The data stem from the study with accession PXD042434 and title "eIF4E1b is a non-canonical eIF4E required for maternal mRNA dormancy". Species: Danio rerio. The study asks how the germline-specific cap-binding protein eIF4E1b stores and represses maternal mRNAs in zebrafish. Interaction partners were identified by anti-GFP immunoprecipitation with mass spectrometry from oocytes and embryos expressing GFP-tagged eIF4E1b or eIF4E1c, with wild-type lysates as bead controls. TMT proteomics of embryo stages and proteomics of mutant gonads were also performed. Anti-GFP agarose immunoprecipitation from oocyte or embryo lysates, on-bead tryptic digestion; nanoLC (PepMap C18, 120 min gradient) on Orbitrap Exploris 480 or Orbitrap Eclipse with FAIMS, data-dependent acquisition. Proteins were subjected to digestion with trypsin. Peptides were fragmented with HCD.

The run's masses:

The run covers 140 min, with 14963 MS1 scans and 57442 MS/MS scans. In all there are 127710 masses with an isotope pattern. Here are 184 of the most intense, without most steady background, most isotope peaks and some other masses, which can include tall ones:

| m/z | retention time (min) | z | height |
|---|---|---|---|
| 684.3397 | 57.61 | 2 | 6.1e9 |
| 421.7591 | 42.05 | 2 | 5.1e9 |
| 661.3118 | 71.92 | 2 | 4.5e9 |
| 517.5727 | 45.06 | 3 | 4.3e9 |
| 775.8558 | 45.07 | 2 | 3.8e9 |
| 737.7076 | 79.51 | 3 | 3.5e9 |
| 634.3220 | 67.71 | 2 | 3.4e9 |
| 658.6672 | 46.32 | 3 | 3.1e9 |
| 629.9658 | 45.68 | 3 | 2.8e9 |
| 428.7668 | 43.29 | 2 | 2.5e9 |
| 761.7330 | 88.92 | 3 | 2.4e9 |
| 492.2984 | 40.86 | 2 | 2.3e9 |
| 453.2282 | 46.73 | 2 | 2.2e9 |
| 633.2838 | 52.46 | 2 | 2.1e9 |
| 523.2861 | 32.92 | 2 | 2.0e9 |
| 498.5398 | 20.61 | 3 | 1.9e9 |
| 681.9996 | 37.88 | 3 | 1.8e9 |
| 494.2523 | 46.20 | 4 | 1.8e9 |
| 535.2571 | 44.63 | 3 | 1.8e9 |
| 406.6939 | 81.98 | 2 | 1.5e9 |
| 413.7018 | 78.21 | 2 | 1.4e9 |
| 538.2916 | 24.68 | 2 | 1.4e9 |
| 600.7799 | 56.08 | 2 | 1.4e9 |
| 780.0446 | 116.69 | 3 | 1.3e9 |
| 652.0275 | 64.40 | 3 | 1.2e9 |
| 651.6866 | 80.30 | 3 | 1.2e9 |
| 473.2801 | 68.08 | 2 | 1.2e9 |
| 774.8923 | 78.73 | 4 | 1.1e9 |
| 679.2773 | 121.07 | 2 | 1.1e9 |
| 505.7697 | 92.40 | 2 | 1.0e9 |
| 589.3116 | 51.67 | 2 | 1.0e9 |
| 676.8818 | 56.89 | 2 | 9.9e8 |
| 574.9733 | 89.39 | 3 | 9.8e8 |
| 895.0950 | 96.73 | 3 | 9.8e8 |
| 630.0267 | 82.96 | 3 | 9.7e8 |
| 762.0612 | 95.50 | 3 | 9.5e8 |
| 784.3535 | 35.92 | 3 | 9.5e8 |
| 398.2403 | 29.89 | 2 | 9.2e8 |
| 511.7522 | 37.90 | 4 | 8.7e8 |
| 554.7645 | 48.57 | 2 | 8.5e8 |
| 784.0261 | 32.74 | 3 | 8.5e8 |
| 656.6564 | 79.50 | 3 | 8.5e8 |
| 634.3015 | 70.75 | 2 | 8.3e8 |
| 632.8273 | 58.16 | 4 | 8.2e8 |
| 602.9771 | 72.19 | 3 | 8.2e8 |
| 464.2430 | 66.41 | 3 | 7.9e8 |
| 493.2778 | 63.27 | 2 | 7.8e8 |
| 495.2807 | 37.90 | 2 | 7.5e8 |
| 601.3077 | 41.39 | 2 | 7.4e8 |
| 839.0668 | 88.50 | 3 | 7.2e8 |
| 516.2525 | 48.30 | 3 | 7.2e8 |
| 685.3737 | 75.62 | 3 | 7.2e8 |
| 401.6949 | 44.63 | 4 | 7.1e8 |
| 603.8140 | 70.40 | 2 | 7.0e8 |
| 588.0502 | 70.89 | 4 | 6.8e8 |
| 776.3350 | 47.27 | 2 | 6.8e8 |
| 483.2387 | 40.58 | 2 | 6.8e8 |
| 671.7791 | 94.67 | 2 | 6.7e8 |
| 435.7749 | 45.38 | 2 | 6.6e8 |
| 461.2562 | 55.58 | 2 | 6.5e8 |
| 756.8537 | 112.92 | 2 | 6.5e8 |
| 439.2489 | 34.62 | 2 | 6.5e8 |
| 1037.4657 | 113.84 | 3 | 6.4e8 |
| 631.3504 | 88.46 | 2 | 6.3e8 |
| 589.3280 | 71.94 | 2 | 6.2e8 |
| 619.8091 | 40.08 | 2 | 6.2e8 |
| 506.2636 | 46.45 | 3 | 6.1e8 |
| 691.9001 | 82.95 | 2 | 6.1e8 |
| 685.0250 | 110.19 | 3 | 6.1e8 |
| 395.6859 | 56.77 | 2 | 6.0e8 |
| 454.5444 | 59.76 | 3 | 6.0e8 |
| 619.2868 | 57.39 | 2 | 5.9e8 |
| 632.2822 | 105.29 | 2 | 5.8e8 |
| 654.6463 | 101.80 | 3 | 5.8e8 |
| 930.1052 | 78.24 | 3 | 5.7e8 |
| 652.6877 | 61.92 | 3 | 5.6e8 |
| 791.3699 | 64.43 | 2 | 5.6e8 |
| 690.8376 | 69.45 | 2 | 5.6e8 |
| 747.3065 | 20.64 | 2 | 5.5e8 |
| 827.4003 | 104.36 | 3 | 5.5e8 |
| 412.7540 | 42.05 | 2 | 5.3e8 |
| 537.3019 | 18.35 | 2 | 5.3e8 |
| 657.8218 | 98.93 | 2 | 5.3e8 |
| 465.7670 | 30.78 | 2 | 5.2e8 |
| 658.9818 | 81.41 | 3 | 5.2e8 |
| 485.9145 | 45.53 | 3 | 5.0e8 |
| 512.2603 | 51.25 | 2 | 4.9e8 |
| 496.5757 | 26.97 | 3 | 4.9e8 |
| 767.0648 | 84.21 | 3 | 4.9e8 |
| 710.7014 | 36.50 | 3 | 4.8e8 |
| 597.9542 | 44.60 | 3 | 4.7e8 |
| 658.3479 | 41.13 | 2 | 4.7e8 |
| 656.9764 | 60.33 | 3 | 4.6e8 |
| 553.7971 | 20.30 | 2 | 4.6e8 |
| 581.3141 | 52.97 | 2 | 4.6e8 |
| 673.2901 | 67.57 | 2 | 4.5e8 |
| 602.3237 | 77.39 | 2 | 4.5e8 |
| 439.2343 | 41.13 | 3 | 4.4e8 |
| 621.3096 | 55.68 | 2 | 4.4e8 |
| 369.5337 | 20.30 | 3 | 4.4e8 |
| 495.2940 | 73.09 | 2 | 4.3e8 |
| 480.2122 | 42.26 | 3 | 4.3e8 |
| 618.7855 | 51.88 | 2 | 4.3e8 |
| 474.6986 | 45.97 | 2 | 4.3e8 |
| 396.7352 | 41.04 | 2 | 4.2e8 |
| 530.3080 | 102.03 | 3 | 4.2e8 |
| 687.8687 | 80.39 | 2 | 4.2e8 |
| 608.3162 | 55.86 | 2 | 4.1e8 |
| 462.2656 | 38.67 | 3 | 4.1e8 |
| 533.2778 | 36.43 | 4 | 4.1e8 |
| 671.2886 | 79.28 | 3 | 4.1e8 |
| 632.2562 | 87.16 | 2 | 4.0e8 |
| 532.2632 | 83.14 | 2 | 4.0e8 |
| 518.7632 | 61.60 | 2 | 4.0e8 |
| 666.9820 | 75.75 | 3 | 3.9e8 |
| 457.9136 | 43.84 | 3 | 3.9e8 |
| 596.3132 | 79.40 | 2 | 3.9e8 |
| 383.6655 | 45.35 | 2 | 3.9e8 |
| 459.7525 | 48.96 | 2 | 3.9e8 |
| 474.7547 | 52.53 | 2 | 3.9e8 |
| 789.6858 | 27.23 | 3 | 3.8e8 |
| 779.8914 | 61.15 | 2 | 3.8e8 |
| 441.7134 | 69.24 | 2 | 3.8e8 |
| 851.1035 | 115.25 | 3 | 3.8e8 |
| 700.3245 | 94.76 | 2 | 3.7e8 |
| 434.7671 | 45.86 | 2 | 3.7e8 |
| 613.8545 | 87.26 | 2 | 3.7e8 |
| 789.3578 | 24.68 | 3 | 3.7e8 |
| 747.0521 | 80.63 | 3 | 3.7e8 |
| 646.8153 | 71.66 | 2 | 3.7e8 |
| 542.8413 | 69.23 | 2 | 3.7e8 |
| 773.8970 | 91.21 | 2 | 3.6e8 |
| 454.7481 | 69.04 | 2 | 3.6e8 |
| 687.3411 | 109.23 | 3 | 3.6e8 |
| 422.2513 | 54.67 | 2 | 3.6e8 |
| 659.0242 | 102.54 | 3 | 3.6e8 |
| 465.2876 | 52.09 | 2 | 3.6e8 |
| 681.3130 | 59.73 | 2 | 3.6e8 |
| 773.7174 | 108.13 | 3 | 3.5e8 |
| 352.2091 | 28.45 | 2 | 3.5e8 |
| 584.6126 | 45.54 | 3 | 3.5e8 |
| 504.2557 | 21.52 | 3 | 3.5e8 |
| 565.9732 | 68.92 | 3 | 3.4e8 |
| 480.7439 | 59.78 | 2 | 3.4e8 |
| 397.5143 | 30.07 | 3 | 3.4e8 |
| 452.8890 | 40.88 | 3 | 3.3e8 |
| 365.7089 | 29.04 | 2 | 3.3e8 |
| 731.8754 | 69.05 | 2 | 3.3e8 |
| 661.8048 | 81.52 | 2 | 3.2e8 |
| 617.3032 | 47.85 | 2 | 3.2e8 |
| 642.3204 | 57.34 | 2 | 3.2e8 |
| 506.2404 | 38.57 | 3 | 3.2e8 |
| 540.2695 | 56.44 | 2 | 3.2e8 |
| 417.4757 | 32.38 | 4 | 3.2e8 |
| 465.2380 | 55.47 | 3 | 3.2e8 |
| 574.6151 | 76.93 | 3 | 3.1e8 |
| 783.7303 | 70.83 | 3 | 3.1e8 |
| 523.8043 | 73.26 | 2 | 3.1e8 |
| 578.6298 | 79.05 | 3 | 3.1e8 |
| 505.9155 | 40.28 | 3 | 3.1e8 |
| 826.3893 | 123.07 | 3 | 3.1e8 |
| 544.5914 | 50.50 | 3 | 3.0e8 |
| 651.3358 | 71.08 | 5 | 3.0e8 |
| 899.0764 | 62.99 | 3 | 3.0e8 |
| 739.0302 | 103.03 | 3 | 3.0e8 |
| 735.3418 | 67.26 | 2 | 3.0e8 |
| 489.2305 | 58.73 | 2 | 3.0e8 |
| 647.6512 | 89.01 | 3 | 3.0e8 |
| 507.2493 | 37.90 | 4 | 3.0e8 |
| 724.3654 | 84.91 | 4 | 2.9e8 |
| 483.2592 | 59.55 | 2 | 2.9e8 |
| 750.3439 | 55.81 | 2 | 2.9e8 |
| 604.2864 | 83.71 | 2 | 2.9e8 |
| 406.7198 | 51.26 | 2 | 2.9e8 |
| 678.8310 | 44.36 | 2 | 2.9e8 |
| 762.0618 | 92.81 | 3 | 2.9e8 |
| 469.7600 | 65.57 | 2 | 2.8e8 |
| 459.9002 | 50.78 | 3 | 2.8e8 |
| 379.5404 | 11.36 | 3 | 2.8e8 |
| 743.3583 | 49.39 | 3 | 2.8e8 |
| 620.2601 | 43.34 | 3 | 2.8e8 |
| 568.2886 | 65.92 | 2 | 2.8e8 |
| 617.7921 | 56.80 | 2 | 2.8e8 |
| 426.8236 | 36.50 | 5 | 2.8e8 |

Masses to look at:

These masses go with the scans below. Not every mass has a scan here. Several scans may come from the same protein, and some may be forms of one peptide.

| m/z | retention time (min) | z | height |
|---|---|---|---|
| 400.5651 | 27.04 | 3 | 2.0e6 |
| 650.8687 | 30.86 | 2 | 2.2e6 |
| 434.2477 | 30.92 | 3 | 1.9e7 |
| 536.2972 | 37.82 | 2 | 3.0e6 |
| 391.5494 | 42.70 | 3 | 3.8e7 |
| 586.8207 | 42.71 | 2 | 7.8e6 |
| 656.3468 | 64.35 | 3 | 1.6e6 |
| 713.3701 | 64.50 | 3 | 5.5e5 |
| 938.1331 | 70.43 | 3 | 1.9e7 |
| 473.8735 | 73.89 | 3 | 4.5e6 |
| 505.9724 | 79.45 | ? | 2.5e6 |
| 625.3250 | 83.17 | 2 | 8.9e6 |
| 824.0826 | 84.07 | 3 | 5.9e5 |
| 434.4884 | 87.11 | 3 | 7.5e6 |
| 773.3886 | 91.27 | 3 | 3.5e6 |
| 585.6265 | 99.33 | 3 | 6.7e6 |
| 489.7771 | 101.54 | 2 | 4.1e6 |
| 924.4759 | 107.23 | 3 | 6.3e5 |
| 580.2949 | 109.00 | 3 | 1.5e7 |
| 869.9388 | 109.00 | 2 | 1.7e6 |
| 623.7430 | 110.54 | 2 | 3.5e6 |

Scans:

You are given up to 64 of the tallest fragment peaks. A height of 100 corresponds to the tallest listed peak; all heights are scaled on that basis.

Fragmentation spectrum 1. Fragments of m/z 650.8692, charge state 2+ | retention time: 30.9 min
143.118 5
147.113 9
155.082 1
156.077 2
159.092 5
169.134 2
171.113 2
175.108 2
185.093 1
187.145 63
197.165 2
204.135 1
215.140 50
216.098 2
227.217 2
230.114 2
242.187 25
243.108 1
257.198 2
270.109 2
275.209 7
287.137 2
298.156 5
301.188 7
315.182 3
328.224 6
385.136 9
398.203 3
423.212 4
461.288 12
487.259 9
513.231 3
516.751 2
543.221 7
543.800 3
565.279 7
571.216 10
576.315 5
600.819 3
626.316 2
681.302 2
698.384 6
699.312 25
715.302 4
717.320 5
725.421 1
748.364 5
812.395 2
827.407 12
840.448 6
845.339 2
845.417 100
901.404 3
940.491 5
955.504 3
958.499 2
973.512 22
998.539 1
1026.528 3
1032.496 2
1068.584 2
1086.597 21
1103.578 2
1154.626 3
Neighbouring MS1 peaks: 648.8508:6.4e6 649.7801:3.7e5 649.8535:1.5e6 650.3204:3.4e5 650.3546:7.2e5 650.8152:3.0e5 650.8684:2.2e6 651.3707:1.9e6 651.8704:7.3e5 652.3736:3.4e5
Potential peptides:
1. TIIKPGDDWKK [0.99]
Source protein: Probable ATP-dependent RNA helicase DDX6 (ddx6, A0AC58HUN9)
Fragment ions: 845.417: y7, 187.145: a2, 215.140: b2, 699.312: int(PGDDWK), 242.187: int(IK), 973.512: y8, 1086.597: y9, 827.407: y7-18, 461.288: y3, 571.216: int(PGDDW), 147.113: y1, 487.259: y8^2, 385.136: int(PGDD), 275.209: y2, 840.448: b8, 328.224: b3, 576.315: y4, 748.364: y6, 159.092: imm W, 423.212: y7^2, 1026.528: b9, 955.504: y8-18, 315.182: int(WK), 398.203: int(KPGD), 543.800: y9^2, 1154.626: b10, 270.109: int(PGD), 257.198: y2-18, 1068.584: y9-18, 725.421: b7, 998.539: a9, 155.082: int(PG)

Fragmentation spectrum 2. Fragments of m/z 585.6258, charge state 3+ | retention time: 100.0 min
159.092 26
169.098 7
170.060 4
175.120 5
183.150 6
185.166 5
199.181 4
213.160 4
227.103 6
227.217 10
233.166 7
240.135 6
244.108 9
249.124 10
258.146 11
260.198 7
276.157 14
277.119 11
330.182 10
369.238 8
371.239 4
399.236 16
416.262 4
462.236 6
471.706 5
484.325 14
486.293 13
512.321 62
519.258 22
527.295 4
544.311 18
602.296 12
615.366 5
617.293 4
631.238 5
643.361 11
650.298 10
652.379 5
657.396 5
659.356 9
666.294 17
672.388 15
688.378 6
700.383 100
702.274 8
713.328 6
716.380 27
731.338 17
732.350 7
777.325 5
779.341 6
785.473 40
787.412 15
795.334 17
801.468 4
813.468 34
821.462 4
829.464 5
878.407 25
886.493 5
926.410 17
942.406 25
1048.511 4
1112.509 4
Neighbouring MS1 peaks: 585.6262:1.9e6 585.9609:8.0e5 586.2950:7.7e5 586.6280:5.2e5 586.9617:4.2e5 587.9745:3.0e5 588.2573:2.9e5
Potential peptides:
1. RELLMGIFEM[Oxidation]GWEK [0.99]
Source protein: Probable ATP-dependent RNA helicase DDX6 (ddx6, A0AC58HUN9)
Fragment ions: 700.383: b6, 512.321: b4, 785.473: a7, 813.468: b7, 159.092: imm W, 878.407: y7-64, 942.406: y7, 519.258: y4, 666.294: y5, 731.338: y6-64, 795.334: y6, 399.236: b3, 672.388: a6, 276.157: y2, 484.325: a4, 602.296: y5-64, 258.146: y2-18, 643.361: b5, 277.119: int(FE), 249.124: int(FE-28), 244.108: int(GW), 462.236: y3, 471.706: y7^2, 615.366: a5, 777.325: y6-18, 1048.511: y9-64, 1112.509: y9, 371.239: a3

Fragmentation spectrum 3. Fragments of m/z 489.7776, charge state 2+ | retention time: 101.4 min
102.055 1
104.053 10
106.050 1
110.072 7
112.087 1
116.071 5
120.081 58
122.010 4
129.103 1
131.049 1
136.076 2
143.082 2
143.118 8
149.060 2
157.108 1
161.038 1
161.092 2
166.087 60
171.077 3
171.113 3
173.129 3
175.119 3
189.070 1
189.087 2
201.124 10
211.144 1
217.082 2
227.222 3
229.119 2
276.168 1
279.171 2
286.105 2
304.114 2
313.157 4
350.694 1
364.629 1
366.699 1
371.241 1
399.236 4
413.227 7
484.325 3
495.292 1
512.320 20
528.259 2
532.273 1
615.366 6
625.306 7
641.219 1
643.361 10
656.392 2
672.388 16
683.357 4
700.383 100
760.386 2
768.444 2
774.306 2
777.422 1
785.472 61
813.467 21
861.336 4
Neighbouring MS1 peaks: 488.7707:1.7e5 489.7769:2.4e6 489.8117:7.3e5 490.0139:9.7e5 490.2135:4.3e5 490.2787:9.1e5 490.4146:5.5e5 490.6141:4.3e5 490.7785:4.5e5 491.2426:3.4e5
Against scan 2, this peptide measures about 776.31 Da lighter. The peaks in common include scan 2's b3, b4, b5, b6 and b7. Moved by the same mass: that scan's y7 to 166.087 (y1 here).
Potential peptides:
1. RELLMGIF [0.98]
Source protein: Probable ATP-dependent RNA helicase DDX6 (ddx6, A0AC58HUN9)
Fragment ions: 700.383: b6, 785.472: a7, 166.087: y1, 120.081: imm F, 813.467: b7, 512.320: b4, 672.388: a6, 104.053: imm M, 643.361: b5, 143.118: int(GI-28), 615.366: a5, 683.357: b6-17, 399.236: b3, 484.325: a4, 171.113: int(GI), 279.171: y2, 495.292: b4-17, 350.694: b6^2, 189.070: int(MG), 102.055: imm E, 112.087: imm R-17, 371.241: a3

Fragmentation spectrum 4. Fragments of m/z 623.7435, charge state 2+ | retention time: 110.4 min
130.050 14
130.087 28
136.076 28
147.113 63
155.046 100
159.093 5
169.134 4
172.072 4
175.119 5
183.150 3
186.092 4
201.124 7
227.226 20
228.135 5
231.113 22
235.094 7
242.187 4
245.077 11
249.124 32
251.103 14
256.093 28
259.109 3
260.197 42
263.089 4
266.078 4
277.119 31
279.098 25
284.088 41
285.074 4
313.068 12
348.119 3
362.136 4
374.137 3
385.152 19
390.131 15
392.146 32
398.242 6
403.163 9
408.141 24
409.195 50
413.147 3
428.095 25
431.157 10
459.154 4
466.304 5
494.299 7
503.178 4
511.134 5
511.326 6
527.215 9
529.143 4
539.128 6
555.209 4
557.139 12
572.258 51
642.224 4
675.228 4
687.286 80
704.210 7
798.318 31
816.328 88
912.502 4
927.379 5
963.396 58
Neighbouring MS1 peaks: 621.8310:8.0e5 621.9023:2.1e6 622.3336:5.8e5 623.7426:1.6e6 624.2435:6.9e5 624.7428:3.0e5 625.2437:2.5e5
Potential peptides:
1. GN[-17.0265]EFEDYC[+45.9877]LK [0.40]
Source protein: Probable ATP-dependent RNA helicase DDX6 (ddx6, A0AC58HUN9), if the peptide is right
Fragment ions: 155.046: b2, 816.328: y6, 687.286: y5, 147.113: y1, 963.396: y7, 572.258: y4, 409.195: y3, 260.197: y2, 284.088: b3, 249.124: int(EF-28), 392.146: int(FED), 798.318: y6-18, 277.119: int(EF), 130.087: y1-17, 256.093: a3, 136.076: imm Y, 428.095: int(DYC[+45.9877]), 279.098: int(DY), 408.141: int(EDY), 390.131: int(EDY-18), 251.103: int(DY-28), 313.068: int(YC[+45.9877]), 557.139: int(EDYC[+45.9877]), 245.077: int(ED), 431.157: b4, 403.163: a4, 235.094: int(C[+45.9877]L-28), 242.187: y2-18, 555.209: int(FEDY), 285.074: int(YC[+45.9877]-28), 263.089: int(C[+45.9877]L), 675.228: b6, 266.078: b3-18, 503.178: int(N[-17.0265]EFE), 259.109: int(EF-18), 413.147: b4-18, 374.137: int(N[-17.0265]EF)

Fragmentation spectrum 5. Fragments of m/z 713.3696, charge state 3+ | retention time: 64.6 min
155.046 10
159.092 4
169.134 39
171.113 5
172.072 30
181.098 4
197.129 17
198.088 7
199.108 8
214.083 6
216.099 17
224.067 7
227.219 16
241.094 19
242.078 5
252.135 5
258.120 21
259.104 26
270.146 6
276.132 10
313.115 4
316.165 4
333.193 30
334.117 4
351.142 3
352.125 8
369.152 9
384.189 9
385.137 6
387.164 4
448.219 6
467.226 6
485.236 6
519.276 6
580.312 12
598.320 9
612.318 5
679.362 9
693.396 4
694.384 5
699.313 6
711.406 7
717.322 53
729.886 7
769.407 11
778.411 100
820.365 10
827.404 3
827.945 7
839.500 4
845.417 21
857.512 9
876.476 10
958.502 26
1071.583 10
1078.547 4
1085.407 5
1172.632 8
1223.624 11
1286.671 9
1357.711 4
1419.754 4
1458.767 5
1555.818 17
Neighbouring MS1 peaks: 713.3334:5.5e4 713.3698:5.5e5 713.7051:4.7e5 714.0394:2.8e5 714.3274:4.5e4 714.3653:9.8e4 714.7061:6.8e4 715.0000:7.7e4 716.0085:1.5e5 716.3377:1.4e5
Potential peptides:
1. GNSQPVPTANTIIKPGDDWK [0.99]
Source protein: Probable ATP-dependent RNA helicase DDX6 (ddx6, A0AC58HUN9)
Fragment ions: 778.411: y14^2, 717.322: y6, 169.134: int(PV-28), 172.072: b2, 333.193: y2, 958.502: y8, 259.104: b3, 845.417: y7, 241.094: b3-18, 1555.818: y14, 197.129: int(PV), 216.099: y3-17^2, 580.312: int(PVPTAN), 769.407: y14-18^2, 155.046: b2-17, 876.476: y16^2, 1071.583: y9, 384.189: int(PTAN), 369.152: b4-18, 679.362: y12^2, 598.320: int(PTANTI), 1286.671: y11, 1172.632: y10, 199.108: int(PT), 827.945: y15^2, 729.886: y13^2, 699.313: y6-18, 485.236: int(PTANT), 270.146: int(PTA), 385.137: int(PGDD), 448.219: y3, 242.078: b3-17, 1458.767: y13, 252.135: int(PTA-18), 171.113: int(PT-28), 1357.711: y12, 181.098: int(PT-18), 159.092: imm W, 387.164: b4, 316.165: y2-17, 827.404: y7-18

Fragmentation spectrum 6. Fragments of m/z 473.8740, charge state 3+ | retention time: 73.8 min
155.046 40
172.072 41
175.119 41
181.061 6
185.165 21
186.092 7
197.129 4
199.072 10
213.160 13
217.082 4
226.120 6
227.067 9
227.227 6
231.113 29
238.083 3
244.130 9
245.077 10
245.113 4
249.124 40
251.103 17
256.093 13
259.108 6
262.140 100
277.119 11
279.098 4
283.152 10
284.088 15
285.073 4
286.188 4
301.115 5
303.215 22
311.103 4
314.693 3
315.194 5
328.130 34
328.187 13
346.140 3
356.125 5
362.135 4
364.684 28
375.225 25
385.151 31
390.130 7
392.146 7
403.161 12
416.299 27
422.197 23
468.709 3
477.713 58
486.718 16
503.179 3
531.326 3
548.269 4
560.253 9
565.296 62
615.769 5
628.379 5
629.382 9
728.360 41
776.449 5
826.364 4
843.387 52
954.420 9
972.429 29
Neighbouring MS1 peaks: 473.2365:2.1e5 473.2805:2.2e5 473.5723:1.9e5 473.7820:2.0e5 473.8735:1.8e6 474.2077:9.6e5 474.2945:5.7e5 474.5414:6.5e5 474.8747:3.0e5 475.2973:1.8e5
Potential peptides:
1. GNEFEDYC[+45.9877]LKR [0.90]
Source protein: Probable ATP-dependent RNA helicase DDX6 (ddx6, A0AC58HUN9)
Fragment ions: 565.296: y4, 477.713: y7-18^2, 843.387: y6, 172.072: b2, 175.119: y1, 728.360: y5, 249.124: int(EF-28), 155.046: b2-17, 972.429: y7, 364.684: y5^2, 416.299: y3, 422.197: y6^2, 303.215: y2, 251.103: int(DY-28), 486.718: y7^2, 284.088: b3-17, 277.119: int(EF), 245.077: int(ED), 283.152: y4^2, 560.253: y8^2, 954.420: y7-18, 227.067: int(ED-18), 392.146: int(FED), 259.108: int(EF-18), 615.769: y9-18^2, 301.115: b3, 217.082: int(ED-28), 548.269: y4-17, 286.188: y2-17, 279.098: int(DY), 826.364: y6-17

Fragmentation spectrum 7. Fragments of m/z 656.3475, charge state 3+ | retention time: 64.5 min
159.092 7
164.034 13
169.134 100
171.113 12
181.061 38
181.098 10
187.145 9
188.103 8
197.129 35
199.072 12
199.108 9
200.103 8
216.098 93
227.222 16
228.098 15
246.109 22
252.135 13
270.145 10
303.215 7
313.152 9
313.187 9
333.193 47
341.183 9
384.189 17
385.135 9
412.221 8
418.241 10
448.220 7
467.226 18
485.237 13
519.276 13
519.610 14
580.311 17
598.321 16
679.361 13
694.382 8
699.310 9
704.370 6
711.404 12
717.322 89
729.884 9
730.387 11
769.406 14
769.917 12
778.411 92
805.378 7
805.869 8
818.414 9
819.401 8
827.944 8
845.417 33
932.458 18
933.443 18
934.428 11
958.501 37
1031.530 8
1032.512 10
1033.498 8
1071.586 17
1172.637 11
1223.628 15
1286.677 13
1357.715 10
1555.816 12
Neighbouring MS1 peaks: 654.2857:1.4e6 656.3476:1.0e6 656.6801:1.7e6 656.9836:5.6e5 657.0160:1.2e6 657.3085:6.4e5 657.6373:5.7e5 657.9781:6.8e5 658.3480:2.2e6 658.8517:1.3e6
Against scan 5, the neutral mass is about 171.07 Da lighter. Shared peaks include scan 5's y10, y11, y12, y12^2, y13^2, y14, y14^2 and y15^2. Moved by the same mass: that scan's b4 to 216.098 (b2 here).
Potential peptides:
1. SQPVPTANTIIKPGDDWK [0.99]
Source protein: Probable ATP-dependent RNA helicase DDX6 (ddx6, A0AC58HUN9)
Fragment ions: 169.134: int(PV-28), 216.098: b2, 778.411: y14^2, 717.322: y6, 333.193: y2, 958.501: y8, 197.129: int(PV), 845.417: y7, 580.311: int(PVPTAN), 384.189: int(PTAN), 1071.586: y9, 598.321: int(PTANTI), 769.406: y14-18^2, 485.237: int(PTANT), 679.361: y12^2, 252.135: int(PTA-18), 1286.677: y11, 199.072: b2-17, 1555.816: y14, 171.113: int(PT-28), 730.387: y13^2 13C, 1172.637: y10, 181.098: int(PT-18), 1357.715: y12, 270.145: int(PTA), 699.310: y6-18, 199.108: int(PT), 313.152: b3, 729.884: y13^2, 385.135: int(PGDD), 188.103: a2, 694.382: b14-17^2, 827.944: y15^2, 412.221: b4, 159.092: imm W, 448.220: y3

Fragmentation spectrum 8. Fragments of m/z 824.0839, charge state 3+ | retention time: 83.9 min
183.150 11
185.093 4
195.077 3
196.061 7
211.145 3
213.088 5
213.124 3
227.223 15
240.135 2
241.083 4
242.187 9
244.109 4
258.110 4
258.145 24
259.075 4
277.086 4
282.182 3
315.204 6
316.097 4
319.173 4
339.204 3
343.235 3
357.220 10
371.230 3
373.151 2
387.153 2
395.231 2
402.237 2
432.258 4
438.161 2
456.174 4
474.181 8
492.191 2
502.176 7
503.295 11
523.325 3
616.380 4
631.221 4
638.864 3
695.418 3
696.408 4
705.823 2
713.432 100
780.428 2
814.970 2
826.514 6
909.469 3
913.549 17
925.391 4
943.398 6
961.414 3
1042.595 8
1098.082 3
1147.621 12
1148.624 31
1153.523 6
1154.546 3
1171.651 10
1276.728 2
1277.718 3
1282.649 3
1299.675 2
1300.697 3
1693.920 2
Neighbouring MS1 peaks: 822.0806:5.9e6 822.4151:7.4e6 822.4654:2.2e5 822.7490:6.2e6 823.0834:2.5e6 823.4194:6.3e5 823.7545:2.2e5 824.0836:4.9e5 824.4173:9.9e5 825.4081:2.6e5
Potential peptides:
1. EM[Oxidation]GWEKPSPIQEESIPIALSGR [0.99]
Source protein: Probable ATP-dependent RNA helicase DDX6 (ddx6, A0AC58HUN9)
Fragment ions: 713.432: y7, 258.145: int(EK), 913.549: y9, 183.150: int(PI-28), 503.295: y5, 357.220: y7^2, 1042.595: y10, 474.181: int(QEES), 502.176: b4-18, 943.398: b8-18, 826.514: y8, 213.088: b2-64, 277.086: b2, 319.173: y3, 259.075: b2-18, 258.110: int(QE), 316.097: b3-18, 696.408: y7-17, 244.109: int(GW), 185.093: int(PS), 432.258: y4, 631.221: b5-18, 616.380: y6, 211.145: int(PI), 282.182: int(PIA), 961.414: b8, 695.418: y7-18, 339.204: int(PIQ), 395.231: int(PSPI), 373.151: int(GWE), 387.153: int(QEE), 705.823: b12-18^2, 1693.920: y16, 240.135: int(EK-18)

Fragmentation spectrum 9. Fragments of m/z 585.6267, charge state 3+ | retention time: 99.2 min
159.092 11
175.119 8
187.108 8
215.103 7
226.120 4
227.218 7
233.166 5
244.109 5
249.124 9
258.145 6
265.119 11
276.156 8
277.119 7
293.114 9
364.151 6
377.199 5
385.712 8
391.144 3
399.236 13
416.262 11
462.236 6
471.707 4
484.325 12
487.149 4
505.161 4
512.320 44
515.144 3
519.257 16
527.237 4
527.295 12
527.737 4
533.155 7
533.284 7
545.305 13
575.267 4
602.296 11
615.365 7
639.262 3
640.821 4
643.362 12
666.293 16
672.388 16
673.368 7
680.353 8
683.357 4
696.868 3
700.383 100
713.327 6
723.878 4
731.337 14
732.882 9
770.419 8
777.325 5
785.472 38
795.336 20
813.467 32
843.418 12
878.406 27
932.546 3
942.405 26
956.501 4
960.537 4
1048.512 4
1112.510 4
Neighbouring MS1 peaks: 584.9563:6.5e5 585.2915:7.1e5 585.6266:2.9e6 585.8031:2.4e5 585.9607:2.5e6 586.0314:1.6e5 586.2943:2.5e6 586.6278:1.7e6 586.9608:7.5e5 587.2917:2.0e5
The same precursor as scan 2. Shared peaks include that scan's y2, y3, y4, y5, y6, y7, y7^2 and y9.
Potential peptides:
1. RELLMGIFEM[Oxidation]GWEK [0.99]
Source protein: Probable ATP-dependent RNA helicase DDX6 (ddx6, A0AC58HUN9)
Fragment ions: 700.383: b6, 512.320: b4, 785.472: a7, 813.467: b7, 878.406: y7-64, 942.405: y7, 795.336: y6, 519.257: y4, 672.388: a6, 666.293: y5, 731.337: y6-64, 399.236: b3, 643.362: b5, 484.325: a4, 602.296: y5-64, 159.092: imm W, 249.124: int(FE-28), 276.156: y2, 615.365: a5, 277.119: int(FE), 258.145: y2-18, 462.236: y3, 244.109: int(GW), 777.325: y6-18, 960.537: b8, 1112.510: y9, 683.357: b6-17, 471.707: y7^2, 1048.512: y9-64, 391.144: int(M[Oxidation]GW), 932.546: a8

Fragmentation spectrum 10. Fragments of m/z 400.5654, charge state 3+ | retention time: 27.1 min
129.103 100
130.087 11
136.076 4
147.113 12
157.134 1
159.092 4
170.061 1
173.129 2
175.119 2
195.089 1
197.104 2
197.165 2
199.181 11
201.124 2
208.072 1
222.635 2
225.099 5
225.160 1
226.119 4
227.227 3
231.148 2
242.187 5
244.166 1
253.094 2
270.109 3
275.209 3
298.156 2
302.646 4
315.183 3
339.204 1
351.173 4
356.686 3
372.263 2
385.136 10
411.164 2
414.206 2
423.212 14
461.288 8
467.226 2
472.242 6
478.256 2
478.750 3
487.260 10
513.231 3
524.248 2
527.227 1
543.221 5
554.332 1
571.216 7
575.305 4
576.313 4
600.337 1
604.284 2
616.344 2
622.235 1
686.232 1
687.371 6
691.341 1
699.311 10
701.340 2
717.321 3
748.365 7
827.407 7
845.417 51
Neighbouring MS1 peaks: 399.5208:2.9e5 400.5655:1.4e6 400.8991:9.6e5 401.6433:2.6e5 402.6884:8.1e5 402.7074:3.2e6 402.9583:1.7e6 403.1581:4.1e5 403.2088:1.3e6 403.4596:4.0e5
Against scan 1, this peptide measures about 101.05 Da lighter. Shared peaks include that scan's y1, y2, y3, y4, y6, y7, y7^2 and y8^2.
Potential peptides:
1. IIKPGDDWKK [0.99]
Source protein: Probable ATP-dependent RNA helicase DDX6 (ddx6, A0AC58HUN9)
Fragment ions: 129.103: y1-18, 845.417: y7, 423.212: y7^2, 147.113: y1, 199.181: a2, 130.087: y1-17, 699.311: int(PGDDWK), 487.260: y8^2, 385.136: int(PGDD), 461.288: y3, 748.365: y6, 827.407: y7-18, 571.216: int(PGDDW), 159.092: imm W, 576.313: y4, 275.209: y2, 478.750: y8-17^2, 270.109: int(PGD), 231.148: y3^2, 414.206: y7-18^2, 222.635: y3-17^2, 478.256: y8-18^2, 691.341: y5

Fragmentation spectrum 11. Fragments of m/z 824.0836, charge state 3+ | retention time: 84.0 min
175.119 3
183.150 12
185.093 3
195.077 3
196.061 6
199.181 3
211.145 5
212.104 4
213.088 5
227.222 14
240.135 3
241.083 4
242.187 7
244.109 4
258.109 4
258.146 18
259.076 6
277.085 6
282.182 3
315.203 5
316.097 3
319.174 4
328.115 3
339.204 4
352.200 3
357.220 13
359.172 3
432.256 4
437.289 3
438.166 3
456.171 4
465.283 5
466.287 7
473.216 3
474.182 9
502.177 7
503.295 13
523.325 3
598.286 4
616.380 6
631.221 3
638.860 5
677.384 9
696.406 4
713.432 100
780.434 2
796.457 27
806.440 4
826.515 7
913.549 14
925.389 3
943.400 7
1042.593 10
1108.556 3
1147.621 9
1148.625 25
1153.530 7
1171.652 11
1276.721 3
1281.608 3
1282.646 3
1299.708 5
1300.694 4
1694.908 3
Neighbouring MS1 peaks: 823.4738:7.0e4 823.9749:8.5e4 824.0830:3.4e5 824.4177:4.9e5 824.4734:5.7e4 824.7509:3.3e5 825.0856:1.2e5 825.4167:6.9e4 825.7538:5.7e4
Same precursor as scan 8 and at about the same time. Recurring here: that scan's y4, y5, y6, y7, y7^2, y8, y9 and y10.
Potential peptides:
1. EM[Oxidation]GWEKPSPIQEESIPIALSGR [0.99]
Source protein: Probable ATP-dependent RNA helicase DDX6 (ddx6, A0AC58HUN9)
Fragment ions: 713.432: y7, 258.146: int(EK), 913.549: y9, 503.295: y5, 357.220: y7^2, 183.150: int(PI-28), 1042.593: y10, 474.182: int(QEES), 502.177: b4-18, 943.400: b8-18, 826.515: y8, 1153.530: b10-18, 259.076: b2-18, 616.380: y6, 277.085: b2, 211.145: int(PI), 213.088: b2-64, 319.174: y3, 432.256: y4, 258.109: int(QE), 696.406: y7-17, 339.204: int(PIQ), 244.109: int(GW), 282.182: int(PIA), 1281.608: b11-18, 631.221: b5-18, 316.097: b3-18, 185.093: int(PS), 240.135: int(EK-18), 175.119: y1

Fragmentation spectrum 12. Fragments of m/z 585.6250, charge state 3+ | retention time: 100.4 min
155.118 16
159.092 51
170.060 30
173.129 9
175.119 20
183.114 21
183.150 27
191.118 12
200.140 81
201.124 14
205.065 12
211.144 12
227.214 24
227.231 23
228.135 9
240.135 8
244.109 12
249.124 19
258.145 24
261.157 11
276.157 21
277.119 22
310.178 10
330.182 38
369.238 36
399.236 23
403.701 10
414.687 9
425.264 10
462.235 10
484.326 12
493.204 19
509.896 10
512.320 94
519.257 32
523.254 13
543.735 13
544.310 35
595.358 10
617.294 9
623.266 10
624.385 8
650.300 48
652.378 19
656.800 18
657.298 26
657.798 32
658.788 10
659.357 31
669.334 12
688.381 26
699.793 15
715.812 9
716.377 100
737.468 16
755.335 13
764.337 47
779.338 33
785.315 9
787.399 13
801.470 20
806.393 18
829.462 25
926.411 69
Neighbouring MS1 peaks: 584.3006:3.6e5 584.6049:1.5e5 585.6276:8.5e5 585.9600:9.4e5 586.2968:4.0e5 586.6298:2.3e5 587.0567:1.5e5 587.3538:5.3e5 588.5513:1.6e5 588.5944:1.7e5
Same precursor as scan 2 and at about the same time. A modification may sit on another residue here, which would move the fragments between the two sites. Shared peaks include scan 2's b3, b4, y2, y3 and y4.
Potential peptides:
1. RELLM[Oxidation]GIFEMGWEK [0.99]
Source protein: Probable ATP-dependent RNA helicase DDX6 (ddx6, A0AC58HUN9)
Fragment ions: 716.377: b6, 512.320: b4, 926.411: y7, 159.092: imm W, 650.300: y5, 330.182: b5^2, 779.338: y6, 519.257: y4, 659.357: b5, 688.381: a6, 829.462: b7, 258.145: y2-18, 399.236: b3, 277.119: int(FE), 276.157: y2, 801.470: a7, 249.124: int(FE-28), 652.378: b6-64, 484.326: a4, 191.118: b3-18^2, 205.065: int(M[Oxidation]G), 244.109: int(GW), 462.235: y3, 595.358: b5-64

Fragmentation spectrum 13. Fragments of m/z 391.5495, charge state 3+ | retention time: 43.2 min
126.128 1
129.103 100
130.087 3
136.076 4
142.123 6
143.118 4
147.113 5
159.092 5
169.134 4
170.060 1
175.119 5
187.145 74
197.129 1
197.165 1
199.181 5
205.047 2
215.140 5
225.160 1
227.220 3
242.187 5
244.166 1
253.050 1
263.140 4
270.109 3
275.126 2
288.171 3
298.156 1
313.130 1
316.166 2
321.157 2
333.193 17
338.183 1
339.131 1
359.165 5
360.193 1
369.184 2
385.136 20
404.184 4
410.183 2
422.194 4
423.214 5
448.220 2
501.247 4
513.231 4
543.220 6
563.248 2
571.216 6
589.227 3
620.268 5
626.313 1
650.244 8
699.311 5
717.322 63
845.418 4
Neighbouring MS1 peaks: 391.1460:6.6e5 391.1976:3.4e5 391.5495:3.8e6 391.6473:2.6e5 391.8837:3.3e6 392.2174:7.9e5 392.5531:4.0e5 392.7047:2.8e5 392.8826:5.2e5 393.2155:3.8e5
Relative to scan 1, the neutral mass is about 128.10 Da lighter. The peaks in common include that scan's b2 and y1. Moved by the same mass, divided by the ion's charge: that scan's y3 to 333.193 (y2 here), y4 to 448.220 (y3 here), y6 to 620.268 (y5 here), y7 to 717.322 (y6 here), y7^2 to 359.165 (y6^2 here).
Potential peptides:
1. TIIKPGDDWK [0.99]
Source protein: Probable ATP-dependent RNA helicase DDX6 (ddx6, A0AC58HUN9)
Fragment ions: 129.103: y1-18, 187.145: a2, 717.322: y6, 385.136: int(PGDD), 333.193: y2, 571.216: int(PGDDW), 699.311: y6-18, 215.140: b2, 359.165: y6^2, 147.113: y1, 242.187: int(IK), 159.092: imm W, 620.268: y5, 423.214: y7^2, 845.418: y7, 270.109: int(PGD), 130.087: y1-17, 448.220: y3, 316.166: y2-17, 563.248: y4, 197.129: b2-18

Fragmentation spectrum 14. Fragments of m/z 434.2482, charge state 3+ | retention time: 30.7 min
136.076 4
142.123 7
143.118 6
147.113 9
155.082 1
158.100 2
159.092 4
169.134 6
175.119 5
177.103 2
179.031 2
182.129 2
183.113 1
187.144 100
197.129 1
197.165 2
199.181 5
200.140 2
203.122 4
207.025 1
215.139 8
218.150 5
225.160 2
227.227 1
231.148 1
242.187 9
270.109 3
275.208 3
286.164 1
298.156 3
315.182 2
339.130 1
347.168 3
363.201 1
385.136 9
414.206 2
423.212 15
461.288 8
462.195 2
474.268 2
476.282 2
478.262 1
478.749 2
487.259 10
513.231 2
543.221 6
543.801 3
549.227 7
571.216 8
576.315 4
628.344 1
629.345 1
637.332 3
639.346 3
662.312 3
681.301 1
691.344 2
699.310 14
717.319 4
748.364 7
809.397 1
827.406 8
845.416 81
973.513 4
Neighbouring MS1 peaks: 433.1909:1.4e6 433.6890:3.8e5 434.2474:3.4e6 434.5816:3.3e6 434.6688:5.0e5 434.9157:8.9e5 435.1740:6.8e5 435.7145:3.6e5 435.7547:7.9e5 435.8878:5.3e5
The same neutral mass as scan 1, at another charge and at about the same time. Recurring here: that scan's y3, y4, y6, y7, y7^2, y8, y8^2 and y9^2.
Potential peptides:
1. TIIKPGDDWKK [0.99]
Source protein: Probable ATP-dependent RNA helicase DDX6 (ddx6, A0AC58HUN9)
Fragment ions: 187.144: a2, 845.416: y7, 423.212: y7^2, 699.310: int(PGDDWK), 487.259: y8^2, 385.136: int(PGDD), 147.113: y1, 242.187: int(IK), 461.288: y3, 215.139: b2, 827.406: y7-18, 571.216: int(PGDDW), 748.364: y6, 576.315: y4, 159.092: imm W, 973.513: y8, 275.208: y2, 270.109: int(PGD), 543.801: y9^2, 315.182: int(WK), 691.344: y5, 414.206: y7-18^2, 478.749: y8-17^2, 231.148: y3^2, 155.082: int(PG), 197.129: b2-18

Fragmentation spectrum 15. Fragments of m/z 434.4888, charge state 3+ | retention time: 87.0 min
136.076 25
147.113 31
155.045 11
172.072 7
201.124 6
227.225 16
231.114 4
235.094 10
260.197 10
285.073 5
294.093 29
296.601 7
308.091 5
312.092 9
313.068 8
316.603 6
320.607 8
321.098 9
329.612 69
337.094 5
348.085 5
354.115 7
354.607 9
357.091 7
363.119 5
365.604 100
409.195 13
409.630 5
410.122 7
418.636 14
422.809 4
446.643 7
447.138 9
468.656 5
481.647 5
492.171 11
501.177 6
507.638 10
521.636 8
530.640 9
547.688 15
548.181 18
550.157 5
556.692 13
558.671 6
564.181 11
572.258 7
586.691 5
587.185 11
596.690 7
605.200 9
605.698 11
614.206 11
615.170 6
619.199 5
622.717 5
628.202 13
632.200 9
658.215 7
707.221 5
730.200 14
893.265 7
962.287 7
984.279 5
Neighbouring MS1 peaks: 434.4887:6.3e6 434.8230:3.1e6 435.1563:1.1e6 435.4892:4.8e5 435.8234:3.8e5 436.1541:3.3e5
Potential peptides:
1. GNEFEDYC[Methylthio]LK, carrying a calcium ion in place of two protons (+37.947 Da) at an undetermined site [0.40]
Source protein: Probable ATP-dependent RNA helicase DDX6 (ddx6, A0AC58HUN9), if the peptide is right
Fragment ions: 147.113: y1, 136.076: imm Y, 730.200: b6, 418.636: y6-18^2, 556.692: y8-18^2, 409.195: y3, 492.171: y7-18^2, 155.045: b2-17, 614.206: y9-17^2, 260.197: y2, 572.258: y4, 172.072: b2, 893.265: b7, 501.177: y7^2, 615.170: b5, 622.717: y9^2

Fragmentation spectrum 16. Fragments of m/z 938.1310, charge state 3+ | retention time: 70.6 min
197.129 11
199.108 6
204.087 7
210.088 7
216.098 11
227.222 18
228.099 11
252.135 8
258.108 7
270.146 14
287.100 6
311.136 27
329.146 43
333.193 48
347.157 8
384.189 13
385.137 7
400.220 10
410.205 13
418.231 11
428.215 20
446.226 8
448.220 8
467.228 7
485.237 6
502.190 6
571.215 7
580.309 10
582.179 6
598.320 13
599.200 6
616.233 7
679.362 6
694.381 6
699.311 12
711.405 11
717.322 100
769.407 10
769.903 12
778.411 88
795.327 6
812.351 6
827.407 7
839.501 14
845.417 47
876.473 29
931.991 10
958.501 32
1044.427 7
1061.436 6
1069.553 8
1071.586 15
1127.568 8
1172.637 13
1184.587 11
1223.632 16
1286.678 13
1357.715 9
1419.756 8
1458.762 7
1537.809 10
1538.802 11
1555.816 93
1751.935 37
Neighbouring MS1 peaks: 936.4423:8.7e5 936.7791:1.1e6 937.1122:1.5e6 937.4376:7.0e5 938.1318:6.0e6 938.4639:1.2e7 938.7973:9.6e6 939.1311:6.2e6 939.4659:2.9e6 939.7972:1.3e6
Against scan 5, the neutral mass is about 674.28 Da heavier. Recurring here: that scan's y10, y11, y12, y12^2, y13, y14, y14^2 and y16^2.
Potential peptides:
1. ASSTVNN[Deamidated]GNSQPVPTANTIIKPGDDWK [0.85]
2. ASSTVN[Deamidated]NGNSQPVPTANTIIKPGDDWK [0.10]
Same sequence; the site is what is uncertain.
Source protein: Probable ATP-dependent RNA helicase DDX6 (ddx6, A0AC58HUN9)
Fragment ions, assuming the first: 717.322: y6, 1555.816: y14, 778.411: y14^2, 333.193: y2, 845.417: y7, 329.146: b4-18, 1751.935: y16, 958.501: y8, 876.473: y16^2, 428.215: b5-18, 1071.586: y9, 270.146: int(PTA), 1286.678: y11, 1172.637: y10, 384.189: int(PTAN), 598.320: int(PTANTI), 699.311: y6-18, 769.903: y14-17^2, 197.129: int(PV), 228.099: b3-18, 418.231: a5, 1538.802: y14-17, 216.098: y3-17^2, 1537.809: y14-18, 400.220: int(ANTI), 769.407: y14-18^2, 580.309: int(PVPTAN), 931.991: y17-17^2, 1357.715: y12, 347.157: b4, 448.220: y3, 252.135: int(PTA-18), 446.226: b5, 1069.553: y20^2, 1044.427: b11-17, 385.137: int(PGDD), 1458.762: y13, 571.215: int(PGDDW), 827.407: y7-18, 485.237: int(PTANT), 679.362: y12^2, 199.108: int(PT), 287.100: int(NN[Deamidated]G)

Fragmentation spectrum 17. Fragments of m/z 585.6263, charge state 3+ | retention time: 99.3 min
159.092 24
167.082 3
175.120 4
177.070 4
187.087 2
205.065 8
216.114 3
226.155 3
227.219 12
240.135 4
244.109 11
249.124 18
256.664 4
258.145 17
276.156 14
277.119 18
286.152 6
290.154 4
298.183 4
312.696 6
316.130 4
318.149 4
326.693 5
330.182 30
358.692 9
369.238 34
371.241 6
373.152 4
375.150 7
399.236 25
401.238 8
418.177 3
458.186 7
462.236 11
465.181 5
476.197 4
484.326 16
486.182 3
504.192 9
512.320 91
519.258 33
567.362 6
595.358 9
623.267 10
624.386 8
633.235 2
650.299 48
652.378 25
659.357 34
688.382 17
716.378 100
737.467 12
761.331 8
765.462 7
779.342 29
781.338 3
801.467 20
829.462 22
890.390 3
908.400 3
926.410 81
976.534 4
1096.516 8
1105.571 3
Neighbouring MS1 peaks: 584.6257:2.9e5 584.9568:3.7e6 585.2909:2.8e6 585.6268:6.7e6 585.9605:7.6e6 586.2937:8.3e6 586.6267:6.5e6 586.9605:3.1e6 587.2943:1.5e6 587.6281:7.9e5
Same precursor as scan 9 and at about the same time. A modification may sit on another residue here, which would move the fragments between the two sites. The peaks in common include that scan's b3, b4, y2, y3 and y4.
Potential peptides:
1. RELLM[Oxidation]GIFEMGWEK [0.99]
Source protein: Probable ATP-dependent RNA helicase DDX6 (ddx6, A0AC58HUN9)
Fragment ions: 716.378: b6, 512.320: b4, 926.410: y7, 650.299: y5, 659.357: b5, 519.258: y4, 330.182: b5^2, 779.342: y6, 399.236: b3, 652.378: b6-64, 159.092: imm W, 829.462: b7, 801.467: a7, 277.119: int(FE), 249.124: int(FE-28), 258.145: y2-18, 688.382: a6, 484.326: a4, 276.156: y2, 244.109: int(GW), 462.236: y3, 358.692: b6^2, 595.358: b5-64, 504.192: int(EMGW), 205.065: int(M[Oxidation]G), 1096.516: y9, 761.331: y6-18, 765.462: b7-64, 375.150: int(MGW), 371.241: a3, 286.152: b2, 465.181: int(FEMG), 256.664: b4^2, 976.534: b8, 316.130: int(WE), 177.070: int(M[Oxidation]G-28), 318.149: int(LM[Oxidation]G), 373.152: int(GWE), 216.114: int(GW-28), 1105.571: b9, 908.400: y7-18

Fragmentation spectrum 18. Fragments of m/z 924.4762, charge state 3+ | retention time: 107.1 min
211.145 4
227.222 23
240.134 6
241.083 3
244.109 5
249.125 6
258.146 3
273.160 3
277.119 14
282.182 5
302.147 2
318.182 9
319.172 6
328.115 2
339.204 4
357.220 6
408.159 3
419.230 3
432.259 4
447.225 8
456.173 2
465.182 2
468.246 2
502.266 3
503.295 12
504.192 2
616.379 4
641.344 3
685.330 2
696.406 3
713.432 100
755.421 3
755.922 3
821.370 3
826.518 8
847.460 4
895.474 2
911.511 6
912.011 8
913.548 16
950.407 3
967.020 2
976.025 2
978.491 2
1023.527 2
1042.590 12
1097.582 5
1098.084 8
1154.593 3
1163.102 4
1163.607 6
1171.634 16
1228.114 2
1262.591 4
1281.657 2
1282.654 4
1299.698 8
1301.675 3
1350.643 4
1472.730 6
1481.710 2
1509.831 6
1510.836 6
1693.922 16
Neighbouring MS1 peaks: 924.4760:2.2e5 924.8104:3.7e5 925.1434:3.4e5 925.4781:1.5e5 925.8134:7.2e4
Against scan 8, this peptide measures about 301.18 Da heavier. Shared peaks include scan 8's y5, y6, y7, y7^2, y8, y9, y10 and y16. Moved by the same mass: scan 8's b8 to 1262.591 (b11 here).
Potential peptides:
1. GIFEMGWEKPSPIQEESIPIALSGR [0.99]
Source protein: Probable ATP-dependent RNA helicase DDX6 (ddx6, A0AC58HUN9)
Fragment ions: 713.432: y7, 913.548: y9, 1171.634: y11, 1693.922: y16, 277.119: int(FE), 1042.590: y10, 503.295: y5, 318.182: b3, 1299.698: y12, 1098.084: y20^2 13C, 826.518: y8, 447.225: b4, 912.011: y17^2 13C, 1163.607: y21^2 13C, 357.220: y7^2, 911.511: y17^2, 249.125: int(FE-28), 1510.836: y14 13C, 240.134: int(EK-18), 1472.730: b13, 319.172: y3, 1509.831: y14, 282.182: int(PIA), 1097.582: y20^2, 244.109: int(GW), 339.204: int(PIQ), 432.259: y4, 616.379: y6, 1262.591: b11, 211.145: int(PI), 847.460: y16^2, 1163.102: y21^2, 821.370: b7, 419.230: a4, 258.146: int(EK), 408.159: int(FEM), 755.922: y14^2 13C, 950.407: b8, 641.344: y12-18^2, 755.421: y14^2, 696.406: y7-17, 976.025: y18^2, 468.246: int(PIQE), 967.020: y18-18^2, 302.147: y3-17, 504.192: int(EMGW), 465.182: int(FEMG)

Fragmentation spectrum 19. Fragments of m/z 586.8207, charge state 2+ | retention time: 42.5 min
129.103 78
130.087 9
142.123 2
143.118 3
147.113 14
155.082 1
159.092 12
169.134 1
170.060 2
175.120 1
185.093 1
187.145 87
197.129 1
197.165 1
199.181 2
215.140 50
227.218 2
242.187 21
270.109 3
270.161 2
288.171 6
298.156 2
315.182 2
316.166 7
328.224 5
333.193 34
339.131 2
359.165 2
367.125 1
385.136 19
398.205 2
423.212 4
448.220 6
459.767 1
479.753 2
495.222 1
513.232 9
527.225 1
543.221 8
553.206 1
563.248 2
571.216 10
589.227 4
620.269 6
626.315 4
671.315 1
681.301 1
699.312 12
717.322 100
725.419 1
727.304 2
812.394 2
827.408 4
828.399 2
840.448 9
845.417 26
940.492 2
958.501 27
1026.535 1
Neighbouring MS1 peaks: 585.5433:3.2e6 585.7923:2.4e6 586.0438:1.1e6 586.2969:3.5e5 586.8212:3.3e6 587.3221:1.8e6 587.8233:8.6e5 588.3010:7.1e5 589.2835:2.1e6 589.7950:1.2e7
Same neutral mass as scan 13, in a different charge state. The peaks in common include scan 13's y2, y3, y4, y5, y6, y6^2, y7 and y7^2.
Potential peptides:
1. TIIKPGDDWK [0.99]
Source protein: Probable ATP-dependent RNA helicase DDX6 (ddx6, A0AC58HUN9)
Fragment ions: 717.322: y6, 187.145: a2, 129.103: y1-18, 215.140: b2, 333.193: y2, 958.501: y8, 845.417: y7, 242.187: int(IK), 385.136: int(PGDD), 147.113: y1, 159.092: imm W, 699.312: y6-18, 571.216: int(PGDDW), 840.448: b8, 130.087: y1-17, 316.166: y2-17, 448.220: y3, 620.269: y5, 328.224: b3, 827.408: y7-18, 423.212: y7^2, 270.109: int(PGD), 359.165: y6^2, 563.248: y4, 940.492: y8-18, 479.753: y8^2, 315.182: y2-18, 398.205: int(KPGD), 725.419: b7, 197.129: b2-18, 155.082: int(PG), 1026.535: b9

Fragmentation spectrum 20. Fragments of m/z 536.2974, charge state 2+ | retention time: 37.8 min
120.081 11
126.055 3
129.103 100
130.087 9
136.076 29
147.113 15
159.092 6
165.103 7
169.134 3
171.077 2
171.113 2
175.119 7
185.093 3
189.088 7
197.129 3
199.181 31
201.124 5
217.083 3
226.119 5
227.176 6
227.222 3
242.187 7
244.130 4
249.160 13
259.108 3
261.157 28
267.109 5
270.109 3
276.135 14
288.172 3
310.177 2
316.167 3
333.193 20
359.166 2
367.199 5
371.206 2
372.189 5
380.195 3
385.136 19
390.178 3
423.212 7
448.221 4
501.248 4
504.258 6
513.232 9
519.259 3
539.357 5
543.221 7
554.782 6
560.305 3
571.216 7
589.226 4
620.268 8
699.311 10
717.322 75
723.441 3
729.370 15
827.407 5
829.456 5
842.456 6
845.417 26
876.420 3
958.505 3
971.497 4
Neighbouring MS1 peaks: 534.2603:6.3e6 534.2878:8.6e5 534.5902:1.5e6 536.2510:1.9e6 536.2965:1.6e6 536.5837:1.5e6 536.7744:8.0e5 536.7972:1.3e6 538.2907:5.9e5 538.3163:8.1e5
Compared with scan 13, the neutral mass is about 101.05 Da lighter. The peaks in common include scan 13's y1, y2, y3, y5, y6, y6^2, y7 and y7^2.
Potential peptides:
1. IIKPGDDWK [0.99]
Source protein: Probable ATP-dependent RNA helicase DDX6 (ddx6, A0AC58HUN9)
Fragment ions: 129.103: y1-18, 717.322: y6, 199.181: a2, 845.417: y7, 333.193: y2, 385.136: int(PGDD), 147.113: y1, 699.311: y6-18, 130.087: y1-17, 620.268: y5, 571.216: int(PGDDW), 423.212: y7^2, 159.092: imm W, 227.176: b2, 827.407: y7-18, 448.221: y3, 958.505: y8, 270.109: int(PGD), 316.167: y2-17, 359.166: y6^2

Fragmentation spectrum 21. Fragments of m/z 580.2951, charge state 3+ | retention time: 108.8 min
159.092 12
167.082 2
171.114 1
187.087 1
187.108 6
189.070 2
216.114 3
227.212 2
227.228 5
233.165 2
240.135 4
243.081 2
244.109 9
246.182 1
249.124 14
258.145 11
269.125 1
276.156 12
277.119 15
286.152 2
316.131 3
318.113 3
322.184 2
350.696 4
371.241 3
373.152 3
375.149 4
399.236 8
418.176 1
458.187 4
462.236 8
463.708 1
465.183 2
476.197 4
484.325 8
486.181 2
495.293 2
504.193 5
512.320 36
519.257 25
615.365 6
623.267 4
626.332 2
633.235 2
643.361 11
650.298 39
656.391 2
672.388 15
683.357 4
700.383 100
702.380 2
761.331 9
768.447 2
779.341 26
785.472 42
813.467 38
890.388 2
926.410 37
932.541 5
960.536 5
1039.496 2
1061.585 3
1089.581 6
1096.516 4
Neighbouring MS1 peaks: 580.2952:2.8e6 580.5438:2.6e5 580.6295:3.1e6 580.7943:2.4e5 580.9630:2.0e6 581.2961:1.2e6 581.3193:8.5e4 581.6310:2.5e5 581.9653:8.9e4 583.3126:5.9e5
Relative to scan 12, this peptide measures about 15.99 Da lighter. The peaks in common include scan 12's b3, b4, y2, y3, y4, y5, y6 and y7. Shifted by that mass, divided by the ion's charge: scan 12's b5 to 643.361, b5^2 to 322.184, b6 to 700.383, b7 to 813.467.
Potential peptides:
1. RELLMGIFEMGWEK [0.99]
Source protein: Probable ATP-dependent RNA helicase DDX6 (ddx6, A0AC58HUN9)
Fragment ions: 700.383: b6, 785.472: a7, 650.298: y5, 813.467: b7, 926.410: y7, 512.320: b4, 779.341: y6, 519.257: y4, 672.388: a6, 277.119: int(FE), 249.124: int(FE-28), 159.092: imm W, 276.156: y2, 643.361: b5, 258.145: y2-18, 761.331: y6-18, 244.109: int(GW), 399.236: b3, 484.325: a4, 462.236: y3, 615.365: a5, 1089.581: b9, 960.536: b8, 504.193: int(EMGW), 932.541: a8, 1096.516: y9, 683.357: b6-17, 375.149: int(MGW), 350.696: b6^2, 216.114: int(GW-28), 1061.585: a9, 371.241: a3, 373.152: int(GWE), 316.131: int(WE), 318.113: int(EMG), 465.183: int(FEMG), 189.070: int(MG), 495.293: b4-17, 322.184: b5^2, 286.152: b2, 626.332: b5-17, 1039.496: y8, 269.125: b2-17, 463.708: y7^2, 171.114: int(GI)

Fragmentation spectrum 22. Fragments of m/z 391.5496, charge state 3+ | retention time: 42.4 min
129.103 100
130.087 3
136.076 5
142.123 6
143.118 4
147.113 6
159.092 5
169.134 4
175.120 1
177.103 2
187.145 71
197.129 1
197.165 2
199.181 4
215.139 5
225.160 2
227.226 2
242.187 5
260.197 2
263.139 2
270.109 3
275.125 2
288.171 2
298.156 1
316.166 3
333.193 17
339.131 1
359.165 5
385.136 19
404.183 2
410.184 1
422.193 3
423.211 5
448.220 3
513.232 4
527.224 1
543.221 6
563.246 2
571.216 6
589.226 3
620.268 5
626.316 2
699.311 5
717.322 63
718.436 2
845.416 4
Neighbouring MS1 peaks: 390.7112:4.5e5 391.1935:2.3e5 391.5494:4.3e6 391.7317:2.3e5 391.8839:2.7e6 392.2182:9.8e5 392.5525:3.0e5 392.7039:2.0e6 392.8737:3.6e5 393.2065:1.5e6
Same neutral mass as scan 19, at another charge and at about the same time. Shared peaks include scan 19's y2, y3, y4, y5, y6, y6^2, y7 and y7^2.
Potential peptides:
1. TIIKPGDDWK [0.99]
Source protein: Probable ATP-dependent RNA helicase DDX6 (ddx6, A0AC58HUN9)
Fragment ions: 129.103: y1-18, 187.145: a2, 717.322: y6, 385.136: int(PGDD), 333.193: y2, 147.113: y1, 571.216: int(PGDDW), 359.165: y6^2, 242.187: int(IK), 620.268: y5, 699.311: y6-18, 159.092: imm W, 423.211: y7^2, 215.139: b2, 845.416: y7, 130.087: y1-17, 448.220: y3, 270.109: int(PGD), 316.166: y2-17, 563.246: y4, 197.129: b2-18

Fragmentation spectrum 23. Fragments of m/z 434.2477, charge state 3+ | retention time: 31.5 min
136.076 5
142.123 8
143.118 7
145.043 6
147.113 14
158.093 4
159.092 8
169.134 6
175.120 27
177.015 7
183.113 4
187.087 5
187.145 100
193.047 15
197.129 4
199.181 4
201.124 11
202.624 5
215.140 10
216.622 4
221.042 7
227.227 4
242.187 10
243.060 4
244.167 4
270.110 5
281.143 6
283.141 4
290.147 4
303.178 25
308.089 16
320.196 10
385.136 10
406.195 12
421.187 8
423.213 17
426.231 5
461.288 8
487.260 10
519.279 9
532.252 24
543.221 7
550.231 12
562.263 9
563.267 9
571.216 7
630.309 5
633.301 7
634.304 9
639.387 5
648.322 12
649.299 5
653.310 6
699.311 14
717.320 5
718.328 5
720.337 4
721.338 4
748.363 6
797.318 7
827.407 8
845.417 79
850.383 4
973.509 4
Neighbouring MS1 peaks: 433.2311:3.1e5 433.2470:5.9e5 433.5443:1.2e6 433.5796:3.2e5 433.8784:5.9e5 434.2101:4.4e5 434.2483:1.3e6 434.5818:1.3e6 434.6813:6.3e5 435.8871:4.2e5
Same precursor as scan 14. The peaks in common include that scan's b2, y1, y3, y6, y7, y7^2, y8 and y8^2.
Potential peptides:
1. TIIKPGDDWKK [0.99]
Source protein: Probable ATP-dependent RNA helicase DDX6 (ddx6, A0AC58HUN9)
Fragment ions: 187.145: a2, 845.417: y7, 423.213: y7^2, 699.311: int(PGDDWK), 147.113: y1, 487.260: y8^2, 215.140: b2, 385.136: int(PGDD), 827.407: y7-18, 461.288: y3, 159.092: imm W, 571.216: int(PGDDW), 748.363: y6, 270.110: int(PGD), 197.129: b2-18, 973.509: y8

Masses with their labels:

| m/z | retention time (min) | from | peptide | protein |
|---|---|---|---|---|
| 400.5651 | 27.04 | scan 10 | IIKPGDDWKK | ddx6 |
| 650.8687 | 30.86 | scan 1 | TIIKPGDDWKK | ddx6 |
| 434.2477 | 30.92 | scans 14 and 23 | TIIKPGDDWKK | ddx6 |
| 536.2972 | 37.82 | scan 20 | IIKPGDDWK | ddx6 |
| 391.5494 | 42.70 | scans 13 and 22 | TIIKPGDDWK | ddx6 |
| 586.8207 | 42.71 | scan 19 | TIIKPGDDWK | ddx6 |
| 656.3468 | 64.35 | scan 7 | SQPVPTANTIIKPGDDWK | ddx6 |
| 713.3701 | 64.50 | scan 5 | GNSQPVPTANTIIKPGDDWK | ddx6 |
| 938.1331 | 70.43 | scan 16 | ASSTVNN[Deamidated]GNSQPVPTANTIIKPGDDWK (site uncertain) | ddx6 |
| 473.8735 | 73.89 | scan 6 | GNEFEDYC[+45.9877]LKR | ddx6 |
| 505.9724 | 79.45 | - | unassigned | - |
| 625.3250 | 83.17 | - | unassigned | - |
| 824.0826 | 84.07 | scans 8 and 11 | EM[Oxidation]GWEKPSPIQEESIPIALSGR | ddx6 |
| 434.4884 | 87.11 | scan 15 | GNEFEDYC[Methylthio]LK with a calcium ion in place of two protons (+37.947 Da) (unlocalised) (only a guess) | ddx6, if the peptide is right |
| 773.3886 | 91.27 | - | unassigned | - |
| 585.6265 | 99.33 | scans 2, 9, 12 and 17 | RELLM[Oxidation]GIFEMGWEK | ddx6 |
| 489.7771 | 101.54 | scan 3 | RELLMGIF | ddx6 |
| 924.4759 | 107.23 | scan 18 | GIFEMGWEKPSPIQEESIPIALSGR | ddx6 |
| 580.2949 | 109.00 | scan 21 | RELLMGIFEMGWEK | ddx6 |
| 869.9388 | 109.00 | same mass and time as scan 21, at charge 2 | RELLMGIFEMGWEK | ddx6 |
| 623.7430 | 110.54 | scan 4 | GN[-17.0265]EFEDYC[+45.9877]LK (only a guess) | ddx6, if the peptide is right |

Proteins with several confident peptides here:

- Scans 1, 2, 3, 5, 6, 7, 8, 9, 10, 11, 12, 13, 14, 16, 17, 18, 19, 20, 21, 22 and 23: 12 peptides of Probable ATP-dependent RNA helicase DDX6 (ddx6, A0AC58HUN9). These scans cover residues 48-75 and 96-135 of its 484 residues. Scans 4 and 15 may belong here too.